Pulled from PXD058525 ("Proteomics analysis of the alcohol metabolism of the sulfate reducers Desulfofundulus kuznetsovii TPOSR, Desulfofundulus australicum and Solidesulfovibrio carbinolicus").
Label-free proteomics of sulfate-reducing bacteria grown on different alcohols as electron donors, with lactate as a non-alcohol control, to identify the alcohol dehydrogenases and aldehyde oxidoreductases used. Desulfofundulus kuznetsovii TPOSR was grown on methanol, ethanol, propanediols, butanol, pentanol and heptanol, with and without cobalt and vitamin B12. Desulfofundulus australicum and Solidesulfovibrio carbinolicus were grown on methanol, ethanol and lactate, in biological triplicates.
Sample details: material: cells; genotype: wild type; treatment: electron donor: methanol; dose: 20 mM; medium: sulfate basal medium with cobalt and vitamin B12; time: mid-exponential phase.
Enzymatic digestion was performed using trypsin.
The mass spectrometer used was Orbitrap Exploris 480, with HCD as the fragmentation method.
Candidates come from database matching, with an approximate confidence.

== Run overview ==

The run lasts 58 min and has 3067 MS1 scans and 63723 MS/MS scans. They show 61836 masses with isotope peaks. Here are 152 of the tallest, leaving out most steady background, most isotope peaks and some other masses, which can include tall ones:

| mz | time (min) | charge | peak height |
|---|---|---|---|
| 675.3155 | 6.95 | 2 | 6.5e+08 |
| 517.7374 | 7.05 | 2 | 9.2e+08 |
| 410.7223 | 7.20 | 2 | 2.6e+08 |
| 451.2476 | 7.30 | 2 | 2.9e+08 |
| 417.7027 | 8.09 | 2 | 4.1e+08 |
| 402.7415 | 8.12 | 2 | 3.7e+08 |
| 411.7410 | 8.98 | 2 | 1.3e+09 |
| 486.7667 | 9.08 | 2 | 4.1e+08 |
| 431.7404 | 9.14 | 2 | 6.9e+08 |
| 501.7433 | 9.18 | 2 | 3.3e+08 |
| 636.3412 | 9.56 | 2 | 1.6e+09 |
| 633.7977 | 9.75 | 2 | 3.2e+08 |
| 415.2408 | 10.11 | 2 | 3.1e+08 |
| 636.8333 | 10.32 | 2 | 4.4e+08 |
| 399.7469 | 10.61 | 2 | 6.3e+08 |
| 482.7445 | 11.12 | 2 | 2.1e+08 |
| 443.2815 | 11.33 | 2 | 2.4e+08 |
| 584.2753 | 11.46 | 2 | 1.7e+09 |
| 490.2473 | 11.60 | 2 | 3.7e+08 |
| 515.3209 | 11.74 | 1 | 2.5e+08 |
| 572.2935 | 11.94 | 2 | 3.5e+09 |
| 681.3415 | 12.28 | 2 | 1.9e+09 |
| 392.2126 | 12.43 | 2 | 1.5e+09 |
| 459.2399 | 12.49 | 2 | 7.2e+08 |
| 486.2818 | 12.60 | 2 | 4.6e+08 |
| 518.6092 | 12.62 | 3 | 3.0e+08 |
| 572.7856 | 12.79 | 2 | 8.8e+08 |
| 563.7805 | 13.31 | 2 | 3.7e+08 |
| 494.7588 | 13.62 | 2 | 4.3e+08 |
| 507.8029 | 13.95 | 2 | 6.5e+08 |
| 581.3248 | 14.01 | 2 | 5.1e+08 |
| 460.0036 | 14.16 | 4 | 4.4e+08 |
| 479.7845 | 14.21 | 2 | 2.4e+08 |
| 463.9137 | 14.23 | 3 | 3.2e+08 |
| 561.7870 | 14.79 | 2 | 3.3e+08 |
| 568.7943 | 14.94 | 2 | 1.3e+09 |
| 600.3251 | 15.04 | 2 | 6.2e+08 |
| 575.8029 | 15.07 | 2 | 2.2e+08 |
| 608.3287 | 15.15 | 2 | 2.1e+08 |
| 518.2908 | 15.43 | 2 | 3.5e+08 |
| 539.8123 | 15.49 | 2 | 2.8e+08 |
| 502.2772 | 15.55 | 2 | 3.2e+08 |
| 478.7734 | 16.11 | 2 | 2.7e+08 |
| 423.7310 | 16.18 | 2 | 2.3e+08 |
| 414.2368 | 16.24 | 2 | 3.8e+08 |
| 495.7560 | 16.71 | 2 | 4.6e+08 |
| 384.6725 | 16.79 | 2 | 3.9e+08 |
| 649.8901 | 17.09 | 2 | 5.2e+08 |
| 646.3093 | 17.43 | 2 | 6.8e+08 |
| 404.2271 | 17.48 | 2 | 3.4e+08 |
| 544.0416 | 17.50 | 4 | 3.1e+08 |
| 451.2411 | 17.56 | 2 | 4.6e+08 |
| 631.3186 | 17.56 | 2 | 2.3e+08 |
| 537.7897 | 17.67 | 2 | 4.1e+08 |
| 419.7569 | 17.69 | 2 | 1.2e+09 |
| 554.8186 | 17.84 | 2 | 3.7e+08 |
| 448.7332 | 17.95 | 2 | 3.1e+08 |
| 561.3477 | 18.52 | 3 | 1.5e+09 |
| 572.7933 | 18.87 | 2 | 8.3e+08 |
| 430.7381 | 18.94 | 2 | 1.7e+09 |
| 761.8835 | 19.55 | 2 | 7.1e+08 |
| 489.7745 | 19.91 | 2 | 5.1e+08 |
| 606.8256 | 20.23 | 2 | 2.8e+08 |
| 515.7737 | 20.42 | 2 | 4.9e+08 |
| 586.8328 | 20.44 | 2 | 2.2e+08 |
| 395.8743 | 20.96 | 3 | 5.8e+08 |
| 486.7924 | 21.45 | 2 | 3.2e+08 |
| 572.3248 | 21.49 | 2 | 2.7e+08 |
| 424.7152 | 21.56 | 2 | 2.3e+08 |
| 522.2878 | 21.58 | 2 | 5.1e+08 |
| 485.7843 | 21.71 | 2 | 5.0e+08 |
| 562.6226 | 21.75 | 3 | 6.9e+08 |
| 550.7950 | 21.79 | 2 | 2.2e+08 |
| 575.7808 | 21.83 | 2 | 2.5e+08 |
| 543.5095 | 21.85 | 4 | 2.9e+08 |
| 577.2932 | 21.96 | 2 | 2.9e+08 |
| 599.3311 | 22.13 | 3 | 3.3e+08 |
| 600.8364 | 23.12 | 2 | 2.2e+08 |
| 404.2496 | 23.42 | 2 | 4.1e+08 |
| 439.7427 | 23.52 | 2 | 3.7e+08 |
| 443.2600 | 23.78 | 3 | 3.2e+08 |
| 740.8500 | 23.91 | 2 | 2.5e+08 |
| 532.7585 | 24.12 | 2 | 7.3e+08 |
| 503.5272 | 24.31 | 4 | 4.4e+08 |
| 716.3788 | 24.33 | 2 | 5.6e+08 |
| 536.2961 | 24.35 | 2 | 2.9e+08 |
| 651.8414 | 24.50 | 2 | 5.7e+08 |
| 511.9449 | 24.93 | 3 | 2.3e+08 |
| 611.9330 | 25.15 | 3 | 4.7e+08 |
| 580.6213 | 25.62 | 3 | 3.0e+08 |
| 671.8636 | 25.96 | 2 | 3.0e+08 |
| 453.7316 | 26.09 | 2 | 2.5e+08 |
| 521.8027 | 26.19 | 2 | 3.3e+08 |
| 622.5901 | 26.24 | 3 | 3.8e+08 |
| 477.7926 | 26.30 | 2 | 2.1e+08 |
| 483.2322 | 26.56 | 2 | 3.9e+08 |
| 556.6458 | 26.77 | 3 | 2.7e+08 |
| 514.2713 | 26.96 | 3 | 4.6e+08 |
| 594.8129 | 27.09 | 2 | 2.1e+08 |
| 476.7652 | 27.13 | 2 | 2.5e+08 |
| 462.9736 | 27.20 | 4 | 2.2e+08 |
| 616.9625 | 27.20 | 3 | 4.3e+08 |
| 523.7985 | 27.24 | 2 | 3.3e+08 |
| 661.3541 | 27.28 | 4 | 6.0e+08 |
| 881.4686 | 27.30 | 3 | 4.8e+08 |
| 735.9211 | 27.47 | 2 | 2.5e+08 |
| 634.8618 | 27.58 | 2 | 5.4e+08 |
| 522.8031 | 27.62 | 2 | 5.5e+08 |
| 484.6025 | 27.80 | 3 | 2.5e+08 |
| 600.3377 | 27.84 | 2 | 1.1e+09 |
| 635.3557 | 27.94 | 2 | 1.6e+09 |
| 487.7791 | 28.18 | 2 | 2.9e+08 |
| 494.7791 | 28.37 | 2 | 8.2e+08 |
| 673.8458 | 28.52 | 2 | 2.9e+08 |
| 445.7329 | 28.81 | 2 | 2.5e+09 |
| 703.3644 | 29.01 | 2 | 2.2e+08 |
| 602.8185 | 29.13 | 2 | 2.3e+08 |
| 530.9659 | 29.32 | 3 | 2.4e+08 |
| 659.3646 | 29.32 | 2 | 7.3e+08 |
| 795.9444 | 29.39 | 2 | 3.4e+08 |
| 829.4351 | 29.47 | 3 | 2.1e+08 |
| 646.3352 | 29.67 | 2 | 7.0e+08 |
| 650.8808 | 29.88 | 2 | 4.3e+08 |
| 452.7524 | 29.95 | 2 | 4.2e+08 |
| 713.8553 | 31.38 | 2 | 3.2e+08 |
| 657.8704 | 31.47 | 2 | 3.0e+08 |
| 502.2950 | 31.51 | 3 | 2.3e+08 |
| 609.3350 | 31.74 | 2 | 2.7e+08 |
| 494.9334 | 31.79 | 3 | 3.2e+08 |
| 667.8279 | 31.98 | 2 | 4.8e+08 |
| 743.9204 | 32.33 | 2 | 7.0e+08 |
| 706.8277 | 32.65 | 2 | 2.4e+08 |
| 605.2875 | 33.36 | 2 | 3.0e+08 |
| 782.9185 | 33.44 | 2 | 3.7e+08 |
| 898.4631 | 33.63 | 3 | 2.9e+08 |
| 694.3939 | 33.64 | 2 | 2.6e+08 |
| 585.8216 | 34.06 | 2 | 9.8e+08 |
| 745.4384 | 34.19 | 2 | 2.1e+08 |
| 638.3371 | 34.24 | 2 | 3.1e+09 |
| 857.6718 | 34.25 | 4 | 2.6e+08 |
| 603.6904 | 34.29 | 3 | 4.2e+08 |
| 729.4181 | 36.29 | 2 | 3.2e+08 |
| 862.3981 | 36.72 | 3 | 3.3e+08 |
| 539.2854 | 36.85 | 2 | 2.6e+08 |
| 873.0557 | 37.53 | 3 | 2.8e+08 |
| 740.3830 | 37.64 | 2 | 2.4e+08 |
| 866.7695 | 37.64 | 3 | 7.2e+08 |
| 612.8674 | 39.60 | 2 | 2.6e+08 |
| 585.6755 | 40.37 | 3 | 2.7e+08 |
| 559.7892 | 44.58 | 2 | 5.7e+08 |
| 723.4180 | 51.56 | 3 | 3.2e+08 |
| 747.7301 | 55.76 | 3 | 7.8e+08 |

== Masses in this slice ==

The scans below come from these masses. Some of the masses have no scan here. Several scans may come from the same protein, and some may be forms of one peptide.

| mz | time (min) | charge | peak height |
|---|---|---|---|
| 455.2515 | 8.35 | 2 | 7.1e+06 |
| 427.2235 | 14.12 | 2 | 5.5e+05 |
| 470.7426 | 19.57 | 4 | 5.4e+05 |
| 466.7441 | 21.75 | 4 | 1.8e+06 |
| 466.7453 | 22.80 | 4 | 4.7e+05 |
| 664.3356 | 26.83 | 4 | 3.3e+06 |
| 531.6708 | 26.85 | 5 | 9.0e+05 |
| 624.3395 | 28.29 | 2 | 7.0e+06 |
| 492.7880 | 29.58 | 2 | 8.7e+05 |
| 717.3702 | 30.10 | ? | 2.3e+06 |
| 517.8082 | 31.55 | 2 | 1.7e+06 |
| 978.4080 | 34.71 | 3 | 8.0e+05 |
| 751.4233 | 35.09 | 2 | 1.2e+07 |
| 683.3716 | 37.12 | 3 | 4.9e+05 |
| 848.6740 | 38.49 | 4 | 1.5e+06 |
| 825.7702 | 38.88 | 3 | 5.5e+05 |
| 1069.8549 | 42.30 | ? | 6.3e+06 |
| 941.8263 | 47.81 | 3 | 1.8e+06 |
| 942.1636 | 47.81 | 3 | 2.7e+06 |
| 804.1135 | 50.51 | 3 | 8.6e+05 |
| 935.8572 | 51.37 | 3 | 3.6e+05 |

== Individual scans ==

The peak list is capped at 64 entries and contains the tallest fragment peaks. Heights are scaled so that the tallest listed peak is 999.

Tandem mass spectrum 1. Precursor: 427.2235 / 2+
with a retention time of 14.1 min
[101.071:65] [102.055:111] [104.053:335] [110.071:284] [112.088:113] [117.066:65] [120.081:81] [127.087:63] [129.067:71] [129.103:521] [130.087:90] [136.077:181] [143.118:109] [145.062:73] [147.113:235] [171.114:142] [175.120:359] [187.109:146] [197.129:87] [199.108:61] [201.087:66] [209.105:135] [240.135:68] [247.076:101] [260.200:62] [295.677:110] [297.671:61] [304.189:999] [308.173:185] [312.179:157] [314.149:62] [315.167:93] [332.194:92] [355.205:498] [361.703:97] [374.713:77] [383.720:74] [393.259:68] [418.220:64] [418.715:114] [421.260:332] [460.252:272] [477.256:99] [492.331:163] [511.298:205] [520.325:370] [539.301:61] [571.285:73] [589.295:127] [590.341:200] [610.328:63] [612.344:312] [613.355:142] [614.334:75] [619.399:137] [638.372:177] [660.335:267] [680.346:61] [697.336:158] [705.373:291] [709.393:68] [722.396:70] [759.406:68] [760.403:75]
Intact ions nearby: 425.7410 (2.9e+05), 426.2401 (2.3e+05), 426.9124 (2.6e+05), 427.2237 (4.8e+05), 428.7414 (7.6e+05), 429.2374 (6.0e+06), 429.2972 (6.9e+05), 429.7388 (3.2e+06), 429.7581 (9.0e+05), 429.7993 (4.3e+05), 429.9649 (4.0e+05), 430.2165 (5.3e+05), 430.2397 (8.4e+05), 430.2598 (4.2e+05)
Candidate peptides: no confident match
Seems to contain ions of: HAVIVVAEGAGQK [z=3] - 147.113 is y1, 209.105 is b2, 308.173 is b3, 332.194 is y3, 460.252 is y5, 520.325 is b5, 589.295 is y6, 660.335 is y7

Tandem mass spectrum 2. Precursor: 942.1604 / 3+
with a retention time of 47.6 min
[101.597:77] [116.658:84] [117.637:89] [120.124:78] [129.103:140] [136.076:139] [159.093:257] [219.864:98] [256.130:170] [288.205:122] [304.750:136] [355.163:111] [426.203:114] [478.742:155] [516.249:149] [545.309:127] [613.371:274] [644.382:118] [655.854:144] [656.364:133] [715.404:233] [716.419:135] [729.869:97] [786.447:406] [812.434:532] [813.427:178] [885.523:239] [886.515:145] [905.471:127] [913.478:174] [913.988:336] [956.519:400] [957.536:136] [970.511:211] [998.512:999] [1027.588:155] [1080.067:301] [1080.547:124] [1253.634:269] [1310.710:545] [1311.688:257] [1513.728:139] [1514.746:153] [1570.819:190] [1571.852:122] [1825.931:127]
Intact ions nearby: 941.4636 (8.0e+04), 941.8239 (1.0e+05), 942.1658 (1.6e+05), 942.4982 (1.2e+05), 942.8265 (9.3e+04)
Candidate peptides:
* REGDGLALWPGTPYPDAAAVAAVAEAVR as its M+1 isotope: probable
From: HIT family protein (C3Y92_00745, A0A4P6HHL8, Solidesulfovibrio carbinolicus)
Fragment matches: 136.076 is immonium Y, 159.093 is immonium W, 256.130 is int PGT, 355.163 is int PDAA, 516.249 is int PGTPY, 545.309 is y5, 644.382 is y6, 655.854 is y14 2+, 715.404 is y7, 786.447 is y8, 812.434 is b8, 885.523 is y9, 913.478 is y19 2+, 970.511 is a9, 998.512 is b9, 1027.588 is y11, 1253.634 is b12, 1310.710 is y14, 1513.728 is b14, 1570.819 is y16, 1825.931 is y19

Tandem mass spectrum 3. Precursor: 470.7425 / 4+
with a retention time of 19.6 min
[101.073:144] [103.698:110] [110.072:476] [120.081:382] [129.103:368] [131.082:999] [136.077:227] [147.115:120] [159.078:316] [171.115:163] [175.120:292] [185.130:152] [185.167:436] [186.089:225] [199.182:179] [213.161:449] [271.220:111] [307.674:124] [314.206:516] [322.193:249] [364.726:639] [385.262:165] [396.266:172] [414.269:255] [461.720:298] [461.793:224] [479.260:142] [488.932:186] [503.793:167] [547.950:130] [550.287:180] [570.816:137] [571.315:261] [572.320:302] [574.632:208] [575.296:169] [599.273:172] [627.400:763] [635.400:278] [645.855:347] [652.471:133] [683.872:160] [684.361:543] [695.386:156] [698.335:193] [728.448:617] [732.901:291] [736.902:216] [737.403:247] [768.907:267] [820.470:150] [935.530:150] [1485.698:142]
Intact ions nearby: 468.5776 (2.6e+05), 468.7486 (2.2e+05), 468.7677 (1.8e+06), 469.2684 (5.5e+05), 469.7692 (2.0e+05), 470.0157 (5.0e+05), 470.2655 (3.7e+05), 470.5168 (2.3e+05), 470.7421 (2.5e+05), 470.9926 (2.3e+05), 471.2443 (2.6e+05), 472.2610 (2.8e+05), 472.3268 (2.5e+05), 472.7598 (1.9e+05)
Candidate peptides:
* SAGQM(+15.99)VFHAHYHLIPR: confident
From: HIT family protein (C3Y92_00745, A0A4P6HHL8, Solidesulfovibrio carbinolicus)
Fragment matches: 101.073 is immonium Q, 110.072 is immonium H, 120.081 is immonium F, 131.082 is a2, 136.077 is immonium Y, 159.078 is b2, 175.120 is y1, 385.262 is y3, 503.793 is y8 2+, 572.320 is y9 2+, 574.632 is y14 3+, 635.400 is y5, 645.855 is y10 2+, 695.386 is y11 2+, 736.902 is y12-CH4SO 2+, 737.403 is y12-CH4SO 2+ isotope, 768.907 is y12 2+, 935.530 is y7

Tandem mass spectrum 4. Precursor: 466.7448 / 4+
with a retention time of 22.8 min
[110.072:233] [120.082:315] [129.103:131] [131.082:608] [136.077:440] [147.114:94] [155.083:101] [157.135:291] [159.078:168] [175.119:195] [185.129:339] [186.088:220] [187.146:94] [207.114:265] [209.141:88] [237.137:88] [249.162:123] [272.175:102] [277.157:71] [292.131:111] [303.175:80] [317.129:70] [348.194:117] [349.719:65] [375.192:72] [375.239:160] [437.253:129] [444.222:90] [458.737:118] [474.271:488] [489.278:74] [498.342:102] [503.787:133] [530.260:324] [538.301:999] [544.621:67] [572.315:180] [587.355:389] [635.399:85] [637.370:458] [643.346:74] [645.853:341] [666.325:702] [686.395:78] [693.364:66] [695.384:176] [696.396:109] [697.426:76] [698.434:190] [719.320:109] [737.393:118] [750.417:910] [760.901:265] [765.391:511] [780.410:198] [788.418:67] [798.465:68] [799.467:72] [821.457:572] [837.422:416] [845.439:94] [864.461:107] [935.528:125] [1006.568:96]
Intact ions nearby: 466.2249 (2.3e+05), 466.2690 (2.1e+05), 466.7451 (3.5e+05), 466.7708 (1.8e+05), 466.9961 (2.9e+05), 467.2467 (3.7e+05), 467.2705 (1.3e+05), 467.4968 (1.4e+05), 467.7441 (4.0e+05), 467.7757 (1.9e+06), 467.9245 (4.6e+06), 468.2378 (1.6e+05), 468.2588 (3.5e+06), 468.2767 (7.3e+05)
Relative to scan 3, this peptide measures about 15.99 Da lighter. Recurring here: scan 3's b2, y1, y5, y7, y8 2+, y9 2+, y10 2+ and y11 2+. Shifted by that mass, divided by the ion's charge: that scan's y12 2+ to 760.901.
Candidate peptides:
* SAGQMVFHAHYHLIPR: confident
From: HIT family protein (C3Y92_00745, A0A4P6HHL8, Solidesulfovibrio carbinolicus)
Fragment matches: 110.072 is immonium H, 120.082 is immonium F, 131.082 is a2, 136.077 is immonium Y, 159.078 is b2, 175.119 is y1, 272.175 is y2, 317.129 is int GQM, 498.342 is y4, 503.787 is y8 2+, 572.315 is y9 2+, 635.399 is y5, 645.853 is y10 2+, 695.384 is y11 2+, 760.901 is y12 2+, 798.465 is y6, 935.528 is y7, 1006.568 is y8

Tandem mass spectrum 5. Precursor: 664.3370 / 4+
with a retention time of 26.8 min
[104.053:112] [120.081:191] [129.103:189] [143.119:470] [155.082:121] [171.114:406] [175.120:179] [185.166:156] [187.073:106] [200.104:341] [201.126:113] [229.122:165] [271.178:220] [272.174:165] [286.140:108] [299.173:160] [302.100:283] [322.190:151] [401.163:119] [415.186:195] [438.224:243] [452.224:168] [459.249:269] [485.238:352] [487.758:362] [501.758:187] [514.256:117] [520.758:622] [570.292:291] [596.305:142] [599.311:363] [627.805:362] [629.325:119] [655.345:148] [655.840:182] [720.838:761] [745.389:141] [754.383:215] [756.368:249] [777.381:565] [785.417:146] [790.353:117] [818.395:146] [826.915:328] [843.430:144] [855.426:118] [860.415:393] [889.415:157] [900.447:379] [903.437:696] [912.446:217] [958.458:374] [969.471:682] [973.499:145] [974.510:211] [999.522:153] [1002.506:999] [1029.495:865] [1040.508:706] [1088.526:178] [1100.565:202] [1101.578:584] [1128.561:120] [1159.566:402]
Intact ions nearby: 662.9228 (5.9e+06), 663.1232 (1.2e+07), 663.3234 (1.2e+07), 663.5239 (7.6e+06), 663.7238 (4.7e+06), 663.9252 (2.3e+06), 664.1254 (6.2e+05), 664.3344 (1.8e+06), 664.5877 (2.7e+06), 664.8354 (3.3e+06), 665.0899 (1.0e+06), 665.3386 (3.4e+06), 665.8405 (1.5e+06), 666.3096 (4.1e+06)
Candidate peptides:
* LAGQRDDFVVLDADVAGGTGTHHFR: confident
From: Transketolase (C3Y92_20370, A0A4P6I673, Solidesulfovibrio carbinolicus)
Fragment matches: 120.081 is immonium F, 143.119 is int VA-CO, 171.114 is int VA, 175.120 is y1, 187.073 is int DA, 201.126 is int LD-CO, 229.122 is int LD, 286.140 is int ADV, 302.100 is int DAD, 322.190 is y2, 415.186 is int LDAD, 452.224 is b8 2+, 459.249 is y3, 485.238 is y9 2+, 501.758 is b9 2+, 520.758 is y10 2+, 570.292 is y11 2+, 596.305 is y4, 627.805 is y12 2+, 720.838 is y14 2+, 754.383 is y6, 756.368 is b7, 777.381 is y15 2+, 818.395 is y16-NH3 2+, 826.915 is y16 2+, 843.430 is b16 2+, 855.426 is y7, 900.447 is b18 2+, 903.437 is b8, 912.446 is y8, 969.471 is y9, 974.510 is a9, 1002.506 is b9, 1040.508 is y10, 1101.578 is b10
Another precursor seems to contribute: MPTVDGVIDEPR [z=2] - 272.174 is y2, 629.325 is y5, 785.417 is y7, 999.522 is y9, 1100.565 is y10

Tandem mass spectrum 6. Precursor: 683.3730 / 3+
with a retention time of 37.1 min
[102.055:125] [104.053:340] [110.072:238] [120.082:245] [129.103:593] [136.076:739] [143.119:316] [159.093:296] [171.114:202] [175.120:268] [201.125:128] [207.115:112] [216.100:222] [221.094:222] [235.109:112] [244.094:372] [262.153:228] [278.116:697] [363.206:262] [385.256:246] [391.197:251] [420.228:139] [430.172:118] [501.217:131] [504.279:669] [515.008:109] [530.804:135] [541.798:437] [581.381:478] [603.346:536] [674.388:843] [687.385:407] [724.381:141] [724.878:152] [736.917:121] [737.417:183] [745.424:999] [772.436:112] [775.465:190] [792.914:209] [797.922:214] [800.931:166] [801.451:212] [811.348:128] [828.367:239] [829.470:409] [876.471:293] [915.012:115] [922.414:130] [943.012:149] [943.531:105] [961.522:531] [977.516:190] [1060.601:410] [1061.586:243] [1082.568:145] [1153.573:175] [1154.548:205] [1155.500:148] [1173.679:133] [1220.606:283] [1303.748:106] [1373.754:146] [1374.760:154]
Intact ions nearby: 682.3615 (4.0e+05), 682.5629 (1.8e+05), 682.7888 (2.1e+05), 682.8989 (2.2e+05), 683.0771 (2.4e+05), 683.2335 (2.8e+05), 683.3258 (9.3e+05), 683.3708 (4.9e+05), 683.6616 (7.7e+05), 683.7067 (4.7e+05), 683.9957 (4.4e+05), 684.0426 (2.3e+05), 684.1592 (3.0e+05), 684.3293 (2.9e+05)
Candidate peptides:
* YGGLGGAVAEIVGEGHPVPLR: confident
From: Transketolase (C3Y92_20370, A0A4P6I673, Solidesulfovibrio carbinolicus)
Fragment matches: 102.055 is immonium E, 110.072 is immonium H, 136.076 is immonium Y, 175.120 is y1, 221.094 is b2, 278.116 is b3, 363.206 is a4, 385.256 is y3, 391.197 is b4, 530.804 is y10 2+, 581.381 is y5, 687.385 is y13 2+, 736.917 is y14 2+, 737.417 is y14 2+ isotope, 772.436 is y15 2+, 775.465 is y7, 800.931 is y16 2+, 829.470 is y17 2+, 943.012 is y20 2+, 943.531 is y9-H2O, 961.522 is y9, 1060.601 is y10, 1173.679 is y11, 1373.754 is y13, 1374.760 is y13 isotope
Another precursor seems to contribute: NEWANNVGGETMAAVIESR [z=3] - 244.094 is b2, 262.153 is y2, 430.172 is b3, 504.279 is y4, 603.346 is y5, 674.388 is y6, 745.424 is y7, 828.367 is b7, 876.471 is y8, 977.516 is y9, 1220.606 is y12

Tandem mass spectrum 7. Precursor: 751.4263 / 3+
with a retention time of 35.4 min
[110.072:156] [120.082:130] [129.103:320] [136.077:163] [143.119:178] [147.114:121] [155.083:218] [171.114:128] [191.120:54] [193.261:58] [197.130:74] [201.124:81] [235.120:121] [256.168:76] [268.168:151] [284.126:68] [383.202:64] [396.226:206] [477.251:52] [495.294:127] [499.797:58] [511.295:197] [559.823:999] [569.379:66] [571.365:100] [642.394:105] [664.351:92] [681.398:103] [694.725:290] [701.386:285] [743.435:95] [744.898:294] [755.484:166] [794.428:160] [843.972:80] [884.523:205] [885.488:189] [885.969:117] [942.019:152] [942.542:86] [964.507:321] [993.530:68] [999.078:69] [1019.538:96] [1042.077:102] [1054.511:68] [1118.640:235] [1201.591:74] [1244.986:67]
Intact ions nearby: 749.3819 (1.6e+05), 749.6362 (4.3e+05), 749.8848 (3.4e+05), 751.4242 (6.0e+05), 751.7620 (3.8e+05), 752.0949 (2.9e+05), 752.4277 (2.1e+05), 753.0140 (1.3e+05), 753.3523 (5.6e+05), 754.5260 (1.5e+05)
Candidate peptides:
* AVPGIQVVSPADPHELASVLPR: confident
From: Transketolase (C3Y92_20370, A0A4P6I673, Solidesulfovibrio carbinolicus)
Fragment matches: 110.072 is immonium H, 143.119 is a2, 155.083 is int PG, 171.114 is b2, 197.130 is int VP, 235.120 is int PH, 268.168 is b3, 284.126 is int PAD, 396.226 is int PGIQ, 477.251 is int PHEL, 495.294 is int PGIQV, 511.295 is y9 2+, 559.823 is y10 2+, 571.365 is y5, 642.394 is y6, 694.725 is y20 3+, 701.386 is y13 2+, 744.898 is y14 2+, 755.484 is y7, 794.428 is y15 2+, 843.972 is y16 2+, 884.523 is y8, 1118.640 is y10

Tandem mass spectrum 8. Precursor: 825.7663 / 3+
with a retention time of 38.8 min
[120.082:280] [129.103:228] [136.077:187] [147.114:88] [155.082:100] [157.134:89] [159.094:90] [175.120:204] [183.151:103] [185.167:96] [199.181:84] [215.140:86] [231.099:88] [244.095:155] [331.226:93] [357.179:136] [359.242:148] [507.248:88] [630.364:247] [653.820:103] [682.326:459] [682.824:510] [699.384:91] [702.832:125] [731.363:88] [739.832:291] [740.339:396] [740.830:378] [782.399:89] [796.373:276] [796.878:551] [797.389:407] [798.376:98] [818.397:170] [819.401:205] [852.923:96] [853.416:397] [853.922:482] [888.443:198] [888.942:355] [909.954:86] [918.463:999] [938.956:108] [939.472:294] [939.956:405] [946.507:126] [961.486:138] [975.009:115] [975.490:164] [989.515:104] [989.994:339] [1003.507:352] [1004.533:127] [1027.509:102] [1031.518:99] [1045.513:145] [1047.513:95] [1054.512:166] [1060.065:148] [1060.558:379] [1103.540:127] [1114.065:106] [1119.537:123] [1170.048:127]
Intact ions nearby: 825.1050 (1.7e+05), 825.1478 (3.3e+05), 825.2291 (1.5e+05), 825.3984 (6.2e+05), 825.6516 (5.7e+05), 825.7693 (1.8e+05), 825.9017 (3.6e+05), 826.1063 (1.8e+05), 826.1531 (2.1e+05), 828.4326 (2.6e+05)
Candidate peptides:
* QDILGLPAAGGFYQGDIEAIDRR: probable
From: Class I SAM-dependent methyltransferase (C3Y92_20465, A0A4P6HQQ6, Solidesulfovibrio carbinolicus)
Fragment matches: 120.082 is immonium F, 136.077 is immonium Y, 175.120 is y1, 244.095 is b2, 331.226 is y2, 357.179 is b3, 630.364 is y5, 909.954 is y17-NH3 2+, 918.463 is y17 2+, 975.009 is y18 2+, 1003.507 is y19 2+, 1027.509 is y9-NH3, 1060.065 is y20 2+

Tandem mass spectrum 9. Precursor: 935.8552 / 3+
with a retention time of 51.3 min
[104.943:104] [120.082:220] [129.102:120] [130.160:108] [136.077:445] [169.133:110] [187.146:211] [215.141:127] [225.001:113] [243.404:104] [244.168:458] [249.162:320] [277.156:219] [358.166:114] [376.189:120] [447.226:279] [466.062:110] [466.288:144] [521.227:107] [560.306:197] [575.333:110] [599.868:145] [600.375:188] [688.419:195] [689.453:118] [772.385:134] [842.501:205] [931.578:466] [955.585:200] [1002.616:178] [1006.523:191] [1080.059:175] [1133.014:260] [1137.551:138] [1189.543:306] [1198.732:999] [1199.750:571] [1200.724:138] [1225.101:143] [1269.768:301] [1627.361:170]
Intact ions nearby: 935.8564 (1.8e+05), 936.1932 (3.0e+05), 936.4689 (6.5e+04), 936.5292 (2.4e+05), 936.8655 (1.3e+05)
Candidate peptides:
* LYEDELTLAFLDIAPVAPGHALVIPK: probable
From: HIT family protein (C3Y92_00745, A0A4P6HHL8, Solidesulfovibrio carbinolicus)
Fragment matches: 120.082 is immonium F, 129.102 is y1-H2O, 136.077 is immonium Y, 187.146 is int LT-CO, 215.141 is int LT, 244.168 is y2, 249.162 is a2, 277.156 is b2, 376.189 is int FLD, 447.226 is int AFLD, 466.288 is y9 2+, 521.227 is b4, 575.333 is int PGHALV, 599.868 is y12 2+, 931.578 is y9, 1002.616 is y10, 1198.732 is y12, 1269.768 is y13

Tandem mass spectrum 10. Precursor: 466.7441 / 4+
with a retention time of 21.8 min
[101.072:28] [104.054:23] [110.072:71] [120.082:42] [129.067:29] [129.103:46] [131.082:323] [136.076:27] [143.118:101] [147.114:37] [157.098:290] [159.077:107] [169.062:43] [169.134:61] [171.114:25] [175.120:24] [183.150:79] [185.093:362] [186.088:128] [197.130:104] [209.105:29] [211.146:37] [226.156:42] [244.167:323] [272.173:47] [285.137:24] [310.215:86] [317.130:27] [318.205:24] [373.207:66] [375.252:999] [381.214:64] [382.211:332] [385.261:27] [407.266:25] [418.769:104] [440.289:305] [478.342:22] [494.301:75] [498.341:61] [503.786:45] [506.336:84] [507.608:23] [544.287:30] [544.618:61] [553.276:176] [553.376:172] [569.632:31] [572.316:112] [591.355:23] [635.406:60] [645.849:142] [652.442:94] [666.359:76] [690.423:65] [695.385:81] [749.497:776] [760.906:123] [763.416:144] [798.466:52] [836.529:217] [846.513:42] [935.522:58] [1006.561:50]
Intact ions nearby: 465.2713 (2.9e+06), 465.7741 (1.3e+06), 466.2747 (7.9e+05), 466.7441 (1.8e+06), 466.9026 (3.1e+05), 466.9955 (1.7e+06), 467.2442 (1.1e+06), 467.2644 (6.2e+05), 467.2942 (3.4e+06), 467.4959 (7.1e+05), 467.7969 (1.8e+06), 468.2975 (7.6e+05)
Same precursor as scan 4. The peaks in common include that scan's y6, y7, y8, y8 2+, y9 2+, y10 2+, y11 2+ and y12 2+.
Candidate peptides:
* SAGQMVFHAHYHLIPR: confident
From: HIT family protein (C3Y92_00745, A0A4P6HHL8, Solidesulfovibrio carbinolicus)
Fragment matches: 101.072 is immonium Q, 104.054 is immonium M, 110.072 is immonium H, 120.082 is immonium F, 131.082 is a2, 136.076 is immonium Y, 159.077 is b2, 175.120 is y1, 272.173 is y2, 317.130 is int GQM, 318.205 is y5 2+, 385.261 is y3, 498.341 is y4, 503.786 is y8 2+, 507.608 is y12 3+, 572.316 is y9 2+, 635.406 is y5, 645.849 is y10 2+, 695.385 is y11 2+, 760.906 is y12 2+, 798.466 is y6, 935.522 is y7, 1006.561 is y8
Another precursor seems to contribute: PSPVIPVPK [z=2] - 147.114 is y1, 185.093 is b2, 244.167 is y2, 381.214 is b4, 440.289 is y4, 494.301 is b5, 553.376 is y5, 591.355 is b6, 652.442 is y6, 690.423 is b7, 749.497 is y7, 836.529 is y8

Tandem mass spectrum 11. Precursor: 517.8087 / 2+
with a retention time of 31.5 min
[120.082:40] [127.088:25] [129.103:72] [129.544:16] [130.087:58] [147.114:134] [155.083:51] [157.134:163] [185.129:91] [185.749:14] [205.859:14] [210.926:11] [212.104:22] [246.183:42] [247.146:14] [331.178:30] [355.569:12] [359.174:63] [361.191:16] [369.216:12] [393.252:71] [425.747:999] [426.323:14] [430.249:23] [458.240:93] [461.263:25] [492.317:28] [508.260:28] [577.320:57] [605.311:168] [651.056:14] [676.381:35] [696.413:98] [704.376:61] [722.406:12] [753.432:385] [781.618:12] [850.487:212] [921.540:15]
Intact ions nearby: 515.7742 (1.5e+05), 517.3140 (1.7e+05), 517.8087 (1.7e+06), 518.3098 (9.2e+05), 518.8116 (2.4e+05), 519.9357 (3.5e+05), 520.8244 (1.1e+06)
Candidate peptides:
* LAPGGFVFVK: confident
From: Class I SAM-dependent methyltransferase (C3Y92_20465, A0A4P6HQQ6, Solidesulfovibrio carbinolicus)
Fragment matches: 120.082 is immonium F, 127.088 is int PG-CO, 129.103 is y1-H2O, 130.087 is y1-NH3, 147.114 is y1, 155.083 is int PG, 157.134 is a2, 185.129 is b2, 212.104 is int PGG, 246.183 is y2, 247.146 is int FV, 359.174 is int PGGF, 361.191 is int GGFV, 393.252 is y3, 425.747 is y8 2+, 458.240 is int PGGFV, 461.263 is y9 2+, 492.317 is y4, 605.311 is int PGGFVF, 696.413 is y6, 753.432 is y7, 850.487 is y8

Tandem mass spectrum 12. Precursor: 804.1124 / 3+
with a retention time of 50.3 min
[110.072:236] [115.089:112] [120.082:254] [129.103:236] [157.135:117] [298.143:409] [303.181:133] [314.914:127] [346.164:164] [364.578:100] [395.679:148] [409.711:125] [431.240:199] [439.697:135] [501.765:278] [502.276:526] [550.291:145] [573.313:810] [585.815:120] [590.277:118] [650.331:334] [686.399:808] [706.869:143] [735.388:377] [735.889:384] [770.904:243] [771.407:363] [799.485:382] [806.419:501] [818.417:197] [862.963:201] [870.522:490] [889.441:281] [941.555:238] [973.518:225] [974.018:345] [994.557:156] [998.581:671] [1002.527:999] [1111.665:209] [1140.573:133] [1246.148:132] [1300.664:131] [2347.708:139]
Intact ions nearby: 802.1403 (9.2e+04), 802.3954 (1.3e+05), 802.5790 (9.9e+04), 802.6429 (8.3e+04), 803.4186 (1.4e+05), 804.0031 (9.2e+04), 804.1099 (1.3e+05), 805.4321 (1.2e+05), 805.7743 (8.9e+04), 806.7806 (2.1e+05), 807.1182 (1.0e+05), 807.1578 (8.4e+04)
Candidate peptides:
* AHHPDLFALPAELGAALLAAQQR: confident
From: HIT family protein (C3Y92_00745, A0A4P6HHL8, Solidesulfovibrio carbinolicus)
Fragment matches: 110.072 is immonium H, 120.082 is immonium F, 298.143 is int PAE, 303.181 is y2, 346.164 is b3, 431.240 is y3, 501.765 is b9 2+, 502.276 is y4, 550.291 is b10 2+, 573.313 is y5, 585.815 is b11 2+, 650.331 is b12 2+, 686.399 is y6, 706.869 is b13 2+, 735.388 is b14 2+, 735.889 is b14 2+ isotope, 770.904 is b15 2+, 771.407 is b15 2+ isotope, 799.485 is y7, 806.419 is b16 2+, 862.963 is b17 2+, 870.522 is y8, 889.441 is b8, 941.555 is y9, 998.581 is y10, 1002.527 is b9, 1111.665 is y11

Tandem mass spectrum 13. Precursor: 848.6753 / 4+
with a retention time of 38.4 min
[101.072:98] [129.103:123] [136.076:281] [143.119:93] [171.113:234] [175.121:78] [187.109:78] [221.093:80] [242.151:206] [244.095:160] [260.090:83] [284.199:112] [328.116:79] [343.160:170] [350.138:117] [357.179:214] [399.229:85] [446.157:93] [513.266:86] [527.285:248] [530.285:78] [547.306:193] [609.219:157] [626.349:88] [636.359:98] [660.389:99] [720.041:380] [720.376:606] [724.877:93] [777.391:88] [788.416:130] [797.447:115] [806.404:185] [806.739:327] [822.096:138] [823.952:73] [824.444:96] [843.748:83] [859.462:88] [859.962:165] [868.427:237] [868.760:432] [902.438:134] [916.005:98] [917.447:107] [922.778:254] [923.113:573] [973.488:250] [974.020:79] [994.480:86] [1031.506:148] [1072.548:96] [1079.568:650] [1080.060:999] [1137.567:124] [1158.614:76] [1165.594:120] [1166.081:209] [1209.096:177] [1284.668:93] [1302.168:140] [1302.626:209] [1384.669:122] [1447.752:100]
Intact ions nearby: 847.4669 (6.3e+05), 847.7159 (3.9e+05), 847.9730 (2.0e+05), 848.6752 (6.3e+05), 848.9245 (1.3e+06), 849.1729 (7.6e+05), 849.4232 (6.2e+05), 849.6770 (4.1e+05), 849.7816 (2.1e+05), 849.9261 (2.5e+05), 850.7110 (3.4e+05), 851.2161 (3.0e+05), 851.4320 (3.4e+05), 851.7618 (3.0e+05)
Candidate peptides:
* VAIQDVYGESGDPDDLAAKYGLTTDHIMAAVR: confident
From: Transketolase (C3Y92_20370, A0A4P6I673, Solidesulfovibrio carbinolicus)
Fragment matches: 101.072 is immonium Q, 136.076 is immonium Y, 143.119 is a2, 171.113 is b2, 175.121 is y1, 242.151 is int AAV, 260.090 is int SGD, 284.199 is b3, 328.116 is int DPD, 350.138 is int YGE, 357.179 is int IQD, 399.229 is y7 2+, 527.285 is b5, 530.285 is y5-NH3, 547.306 is y5, 626.349 is b6, 660.389 is y6, 720.041 is y20 3+, 720.376 is y20 3+ isotope, 777.391 is y22 3+, 788.416 is y14 2+, 797.447 is y7, 806.404 is y23 3+, 806.739 is y23 3+ isotope, 823.952 is y15 2+, 859.462 is y16 2+, 859.962 is y16 2+ isotope, 868.427 is y25 3+, 868.760 is y25 3+ isotope, 916.005 is y17 2+, 922.778 is y26 3+, 923.113 is y26 3+ isotope, 1079.568 is y20 2+, 1080.060 is y20 2+ isotope, 1165.594 is y22 2+, 1209.096 is y23 2+, 1284.668 is y12, 1447.752 is y13

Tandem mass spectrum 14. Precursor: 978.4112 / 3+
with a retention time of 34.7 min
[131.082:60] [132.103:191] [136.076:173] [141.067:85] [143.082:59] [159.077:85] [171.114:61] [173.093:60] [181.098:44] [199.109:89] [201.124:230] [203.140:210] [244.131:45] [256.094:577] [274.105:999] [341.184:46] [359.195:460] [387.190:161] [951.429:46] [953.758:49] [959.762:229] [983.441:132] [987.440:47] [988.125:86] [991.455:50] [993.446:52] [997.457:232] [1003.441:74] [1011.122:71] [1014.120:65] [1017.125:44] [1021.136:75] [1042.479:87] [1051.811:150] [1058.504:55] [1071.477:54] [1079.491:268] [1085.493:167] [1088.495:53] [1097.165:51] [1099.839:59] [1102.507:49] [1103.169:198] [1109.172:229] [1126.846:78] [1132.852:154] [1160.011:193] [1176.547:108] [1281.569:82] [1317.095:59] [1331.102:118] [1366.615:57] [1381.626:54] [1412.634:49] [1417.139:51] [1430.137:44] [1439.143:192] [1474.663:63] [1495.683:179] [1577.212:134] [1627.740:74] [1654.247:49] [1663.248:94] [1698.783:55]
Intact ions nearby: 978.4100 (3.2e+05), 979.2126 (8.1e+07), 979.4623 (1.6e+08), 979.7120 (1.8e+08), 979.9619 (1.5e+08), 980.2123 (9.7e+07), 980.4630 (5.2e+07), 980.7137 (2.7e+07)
Candidate peptides: no confident match

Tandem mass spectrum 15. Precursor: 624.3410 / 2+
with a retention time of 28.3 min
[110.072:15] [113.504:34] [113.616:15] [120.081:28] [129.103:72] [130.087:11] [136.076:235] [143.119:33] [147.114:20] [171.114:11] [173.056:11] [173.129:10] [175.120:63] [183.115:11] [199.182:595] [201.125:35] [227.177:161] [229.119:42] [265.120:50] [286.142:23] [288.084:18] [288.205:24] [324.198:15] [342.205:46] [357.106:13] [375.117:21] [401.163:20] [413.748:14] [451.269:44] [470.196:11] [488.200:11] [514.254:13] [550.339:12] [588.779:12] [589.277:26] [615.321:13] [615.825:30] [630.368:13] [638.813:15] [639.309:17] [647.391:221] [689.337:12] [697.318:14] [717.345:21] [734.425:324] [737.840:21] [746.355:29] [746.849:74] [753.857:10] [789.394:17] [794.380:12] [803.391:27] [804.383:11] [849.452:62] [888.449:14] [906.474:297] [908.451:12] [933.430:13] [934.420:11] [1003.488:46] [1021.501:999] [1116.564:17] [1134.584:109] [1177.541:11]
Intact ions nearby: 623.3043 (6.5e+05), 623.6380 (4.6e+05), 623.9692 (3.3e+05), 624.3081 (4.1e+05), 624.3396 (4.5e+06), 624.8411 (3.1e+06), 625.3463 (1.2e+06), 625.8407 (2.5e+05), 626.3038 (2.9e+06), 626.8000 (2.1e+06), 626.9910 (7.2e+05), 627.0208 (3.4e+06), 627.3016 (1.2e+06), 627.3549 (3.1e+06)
Candidate peptides:
* LLDGDSPVYLR: confident
From: Transketolase (C3Y92_20370, A0A4P6I673, Solidesulfovibrio carbinolicus)
Fragment matches: 136.076 is immonium Y, 173.056 is int DG, 175.120 is y1, 199.182 is a2, 201.125 is int LD-CO, 227.177 is b2, 229.119 is int LD, 286.142 is int LDG, 288.084 is int DGD, 288.205 is y2, 324.198 is y5 2+, 342.205 is b3, 375.117 is int DGDS, 451.269 is y3, 514.254 is b5, 550.339 is y4, 615.825 is precursor-NH3 2+, 630.368 is y5-NH3, 647.391 is y5, 734.425 is y6, 849.452 is y7, 906.474 is y8, 1003.488 is y9-H2O, 1021.501 is y9, 1134.584 is y10

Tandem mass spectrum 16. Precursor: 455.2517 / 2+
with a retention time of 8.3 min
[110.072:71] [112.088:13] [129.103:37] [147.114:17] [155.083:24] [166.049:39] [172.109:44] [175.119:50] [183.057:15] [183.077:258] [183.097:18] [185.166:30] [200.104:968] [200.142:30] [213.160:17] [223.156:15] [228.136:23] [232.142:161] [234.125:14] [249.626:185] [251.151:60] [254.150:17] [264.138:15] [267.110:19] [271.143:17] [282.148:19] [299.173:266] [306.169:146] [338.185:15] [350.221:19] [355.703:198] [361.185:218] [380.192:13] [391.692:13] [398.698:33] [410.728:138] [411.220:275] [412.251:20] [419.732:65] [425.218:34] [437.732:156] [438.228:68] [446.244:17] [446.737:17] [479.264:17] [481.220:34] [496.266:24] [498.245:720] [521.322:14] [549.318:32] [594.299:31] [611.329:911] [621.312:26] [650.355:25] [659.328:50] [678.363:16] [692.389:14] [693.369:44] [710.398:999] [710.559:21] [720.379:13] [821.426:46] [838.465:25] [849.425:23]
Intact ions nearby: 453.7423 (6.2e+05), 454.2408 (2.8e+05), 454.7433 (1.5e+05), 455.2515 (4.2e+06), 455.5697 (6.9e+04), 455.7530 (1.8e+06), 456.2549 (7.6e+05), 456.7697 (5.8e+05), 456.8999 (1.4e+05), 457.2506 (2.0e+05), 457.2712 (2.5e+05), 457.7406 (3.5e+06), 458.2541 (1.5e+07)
Candidate peptides:
* AQVLHEGR: confident
From: Transketolase (C3Y92_20370, A0A4P6I673, Solidesulfovibrio carbinolicus)
Fragment matches: 110.072 is immonium H, 112.088 is immonium R-NH3, 172.109 is a2, 175.119 is y1, 183.077 is b2-NH3, 185.166 is int VL-CO, 200.104 is b2, 200.142 is int QV-CO, 213.160 is int VL, 223.156 is int LH-CO, 228.136 is int QV, 232.142 is y2, 249.626 is y4 2+, 251.151 is int LH, 267.110 is int HE, 282.148 is b3-NH3, 299.173 is b3, 306.169 is y5 2+, 350.221 is int VLH, 355.703 is y6 2+, 361.185 is y3, 410.728 is y7-H2O 2+, 411.220 is y7-NH3 2+, 419.732 is y7 2+, 446.244 is precursor-H2O 2+, 446.737 is precursor-NH3 2+, 479.264 is int VLHE, 481.220 is y4-NH3, 498.245 is y4, 521.322 is a5, 549.318 is b5, 594.299 is y5-NH3, 611.329 is y5, 678.363 is b6, 692.389 is y6-H2O, 693.369 is y6-NH3, 710.398 is y6, 821.426 is y7-NH3, 838.465 is y7

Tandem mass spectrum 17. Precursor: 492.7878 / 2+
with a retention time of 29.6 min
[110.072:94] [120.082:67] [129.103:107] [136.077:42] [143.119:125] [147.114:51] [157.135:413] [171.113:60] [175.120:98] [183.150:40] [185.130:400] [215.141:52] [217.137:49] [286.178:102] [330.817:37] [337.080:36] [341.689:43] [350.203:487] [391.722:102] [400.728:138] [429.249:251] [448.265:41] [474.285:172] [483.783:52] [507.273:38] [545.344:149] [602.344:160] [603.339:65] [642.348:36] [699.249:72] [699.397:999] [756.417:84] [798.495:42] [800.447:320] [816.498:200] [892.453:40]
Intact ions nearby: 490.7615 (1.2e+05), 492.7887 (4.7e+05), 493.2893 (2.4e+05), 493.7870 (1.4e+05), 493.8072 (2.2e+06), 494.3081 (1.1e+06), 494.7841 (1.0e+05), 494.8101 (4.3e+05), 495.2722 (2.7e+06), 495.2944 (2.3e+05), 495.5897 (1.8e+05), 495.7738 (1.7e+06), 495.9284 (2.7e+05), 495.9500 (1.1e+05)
Candidate peptides:
* ALTPQWLR: confident
From: Class I SAM-dependent methyltransferase (C3Y92_20465, A0A4P6HQQ6, Solidesulfovibrio carbinolicus)
Fragment matches: 157.135 is a2, 175.120 is y1, 185.130 is b2, 215.141 is int LT, 286.178 is b3, 341.689 is y5-NH3 2+, 350.203 is y5 2+, 391.722 is y6-H2O 2+, 400.728 is y6 2+, 448.265 is y7-H2O 2+, 474.285 is y3, 483.783 is precursor-H2O 2+, 602.344 is y4, 699.397 is y5, 800.447 is y6

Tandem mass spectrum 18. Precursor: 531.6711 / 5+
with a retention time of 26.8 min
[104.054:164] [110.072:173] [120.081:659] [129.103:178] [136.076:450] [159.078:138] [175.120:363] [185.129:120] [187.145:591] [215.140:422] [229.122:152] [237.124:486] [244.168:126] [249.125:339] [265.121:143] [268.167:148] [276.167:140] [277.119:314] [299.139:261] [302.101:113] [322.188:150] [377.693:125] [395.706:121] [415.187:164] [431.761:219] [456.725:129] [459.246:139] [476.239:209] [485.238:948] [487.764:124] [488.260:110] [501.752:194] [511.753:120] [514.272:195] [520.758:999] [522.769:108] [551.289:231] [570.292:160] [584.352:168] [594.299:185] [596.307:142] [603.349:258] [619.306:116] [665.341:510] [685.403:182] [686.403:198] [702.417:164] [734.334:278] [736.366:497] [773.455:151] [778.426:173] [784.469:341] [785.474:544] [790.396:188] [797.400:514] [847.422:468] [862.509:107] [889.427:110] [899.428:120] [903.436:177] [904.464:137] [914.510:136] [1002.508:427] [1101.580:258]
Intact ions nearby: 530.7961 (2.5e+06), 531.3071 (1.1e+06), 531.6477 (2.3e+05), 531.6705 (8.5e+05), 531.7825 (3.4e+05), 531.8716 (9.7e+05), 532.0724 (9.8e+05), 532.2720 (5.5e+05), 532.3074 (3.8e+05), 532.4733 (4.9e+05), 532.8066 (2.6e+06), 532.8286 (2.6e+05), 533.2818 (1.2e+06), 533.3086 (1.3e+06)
The same neutral mass as scan 5, at another charge and at about the same time. The peaks in common include scan 5's b10, y1, y2, y3, y4, y9 2+, y10 2+ and y11 2+.
Candidate peptides:
* LAGQRDDFVVLDADVAGGTGTHHFR: confident
From: Transketolase (C3Y92_20370, A0A4P6I673, Solidesulfovibrio carbinolicus)
Fragment matches: 110.072 is immonium H, 120.081 is immonium F, 159.078 is int GT, 175.120 is y1, 185.129 is b2, 302.101 is int DAD, 322.188 is y2, 377.693 is y6 2+, 415.187 is int LDAD, 456.725 is y8 2+, 459.246 is y3, 476.239 is y9-H2O 2+, 485.238 is y9 2+, 501.752 is b9 2+, 511.753 is y10-H2O 2+, 520.758 is y10 2+, 551.289 is b10 2+, 570.292 is y11 2+, 596.307 is y4, 665.341 is b12 2+, 736.366 is y6-H2O, 903.436 is b8, 1002.508 is b9, 1101.580 is b10

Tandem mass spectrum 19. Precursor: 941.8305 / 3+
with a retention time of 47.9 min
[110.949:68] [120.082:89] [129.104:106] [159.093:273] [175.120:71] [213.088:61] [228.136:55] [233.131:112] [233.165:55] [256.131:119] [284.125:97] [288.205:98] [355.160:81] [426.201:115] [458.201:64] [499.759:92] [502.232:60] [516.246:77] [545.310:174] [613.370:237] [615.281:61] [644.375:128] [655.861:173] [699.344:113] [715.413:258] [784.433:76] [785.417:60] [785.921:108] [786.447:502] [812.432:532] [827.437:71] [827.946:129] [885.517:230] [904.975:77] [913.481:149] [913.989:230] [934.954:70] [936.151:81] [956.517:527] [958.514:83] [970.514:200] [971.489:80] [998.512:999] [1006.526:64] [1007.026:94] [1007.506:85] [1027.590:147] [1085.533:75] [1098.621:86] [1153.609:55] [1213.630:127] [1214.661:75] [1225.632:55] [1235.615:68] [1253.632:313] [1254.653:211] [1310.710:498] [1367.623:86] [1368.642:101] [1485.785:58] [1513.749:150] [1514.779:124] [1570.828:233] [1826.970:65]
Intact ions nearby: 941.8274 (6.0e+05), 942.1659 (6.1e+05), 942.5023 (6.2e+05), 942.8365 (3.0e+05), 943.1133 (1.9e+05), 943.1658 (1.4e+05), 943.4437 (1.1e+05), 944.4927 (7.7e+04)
Candidate peptides:
* REGDGLALWPGTPYPDAAAVAAVAEAVR: confident
From: HIT family protein (C3Y92_00745, A0A4P6HHL8, Solidesulfovibrio carbinolicus)
Fragment matches: 159.093 is immonium W, 175.120 is y1, 213.088 is int PD, 256.131 is int PGT, 284.125 is int PDA, 355.160 is int PDAA, 426.201 is int PDAAA, 458.201 is b4, 499.759 is b9 2+, 516.246 is int PGTPY, 545.310 is y5, 615.281 is int PYPDAA, 644.375 is y6, 655.861 is y14 2+, 699.344 is b7, 715.413 is y7, 784.433 is a8, 785.921 is y16 2+, 786.447 is y8, 812.432 is b8, 827.437 is y17-H2O 2+, 827.946 is y17-H2O 2+ isotope, 885.517 is y9, 904.975 is y19-NH3 2+, 913.481 is y19 2+, 913.989 is y19 2+ isotope, 936.151 is precursor-NH3 3+, 970.514 is a9, 998.512 is b9, 1006.526 is y20 2+, 1007.026 is y20 2+ isotope, 1027.590 is y11, 1098.621 is y12, 1225.632 is a12, 1235.615 is b12-H2O, 1253.632 is b12, 1310.710 is y14, 1513.749 is b14, 1570.828 is y16

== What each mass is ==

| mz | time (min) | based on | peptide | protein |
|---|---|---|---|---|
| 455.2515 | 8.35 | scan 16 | AQVLHEGR | Transketolase (A0A4P6I673) |
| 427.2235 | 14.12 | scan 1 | unassigned | - |
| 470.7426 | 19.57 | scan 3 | SAGQM(+15.99)VFHAHYHLIPR | HIT family protein (A0A4P6HHL8) |
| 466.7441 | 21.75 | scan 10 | SAGQMVFHAHYHLIPR | HIT family protein (A0A4P6HHL8) |
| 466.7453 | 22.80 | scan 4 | SAGQMVFHAHYHLIPR | HIT family protein (A0A4P6HHL8) |
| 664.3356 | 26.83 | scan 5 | LAGQRDDFVVLDADVAGGTGTHHFR | Transketolase (A0A4P6I673) |
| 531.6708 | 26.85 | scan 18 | LAGQRDDFVVLDADVAGGTGTHHFR | Transketolase (A0A4P6I673) |
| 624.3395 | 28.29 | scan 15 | LLDGDSPVYLR | Transketolase (A0A4P6I673) |
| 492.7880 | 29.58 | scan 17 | ALTPQWLR | Class I SAM-dependent methyltransferase (A0A4P6HQQ6) |
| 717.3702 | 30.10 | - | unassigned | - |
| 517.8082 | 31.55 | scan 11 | LAPGGFVFVK | Class I SAM-dependent methyltransferase (A0A4P6HQQ6) |
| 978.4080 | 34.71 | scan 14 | unassigned | - |
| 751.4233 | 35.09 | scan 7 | AVPGIQVVSPADPHELASVLPR | Transketolase (A0A4P6I673) |
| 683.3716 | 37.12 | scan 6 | YGGLGGAVAEIVGEGHPVPLR | Transketolase (A0A4P6I673) |
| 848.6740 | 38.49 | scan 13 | VAIQDVYGESGDPDDLAAKYGLTTDHIMAAVR | Transketolase (A0A4P6I673) |
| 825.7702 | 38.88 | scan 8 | QDILGLPAAGGFYQGDIEAIDRR | Class I SAM-dependent methyltransferase (A0A4P6HQQ6) |
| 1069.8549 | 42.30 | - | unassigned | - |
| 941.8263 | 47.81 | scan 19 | REGDGLALWPGTPYPDAAAVAAVAEAVR | HIT family protein (A0A4P6HHL8) |
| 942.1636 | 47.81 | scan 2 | REGDGLALWPGTPYPDAAAVAAVAEAVR as its M+1 isotope | HIT family protein (A0A4P6HHL8) |
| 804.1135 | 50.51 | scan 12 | AHHPDLFALPAELGAALLAAQQR | HIT family protein (A0A4P6HHL8) |
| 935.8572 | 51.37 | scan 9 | LYEDELTLAFLDIAPVAPGHALVIPK | HIT family protein (A0A4P6HHL8) |

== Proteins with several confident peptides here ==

- Scans 2, 3, 4, 9, 10, 12 and 19: 4 peptides of HIT family protein (C3Y92_00745, A0A4P6HHL8, Solidesulfovibrio carbinolicus). These scans cover residues 21-69 and 92-135 of its 140 residues.
- Scans 5, 6, 7, 13, 15, 16 and 18: 6 peptides of Transketolase (C3Y92_20370, A0A4P6I673, Solidesulfovibrio carbinolicus). These scans cover residues 15-39, 127-159, 180-187, 250-270 and 272-303 of its 310 residues.
- Scans 8, 11 and 17: 3 peptides of Class I SAM-dependent methyltransferase (C3Y92_20465, A0A4P6HQQ6, Solidesulfovibrio carbinolicus). These scans cover residues 50-57, 142-164 and 191-200 of its 377 residues.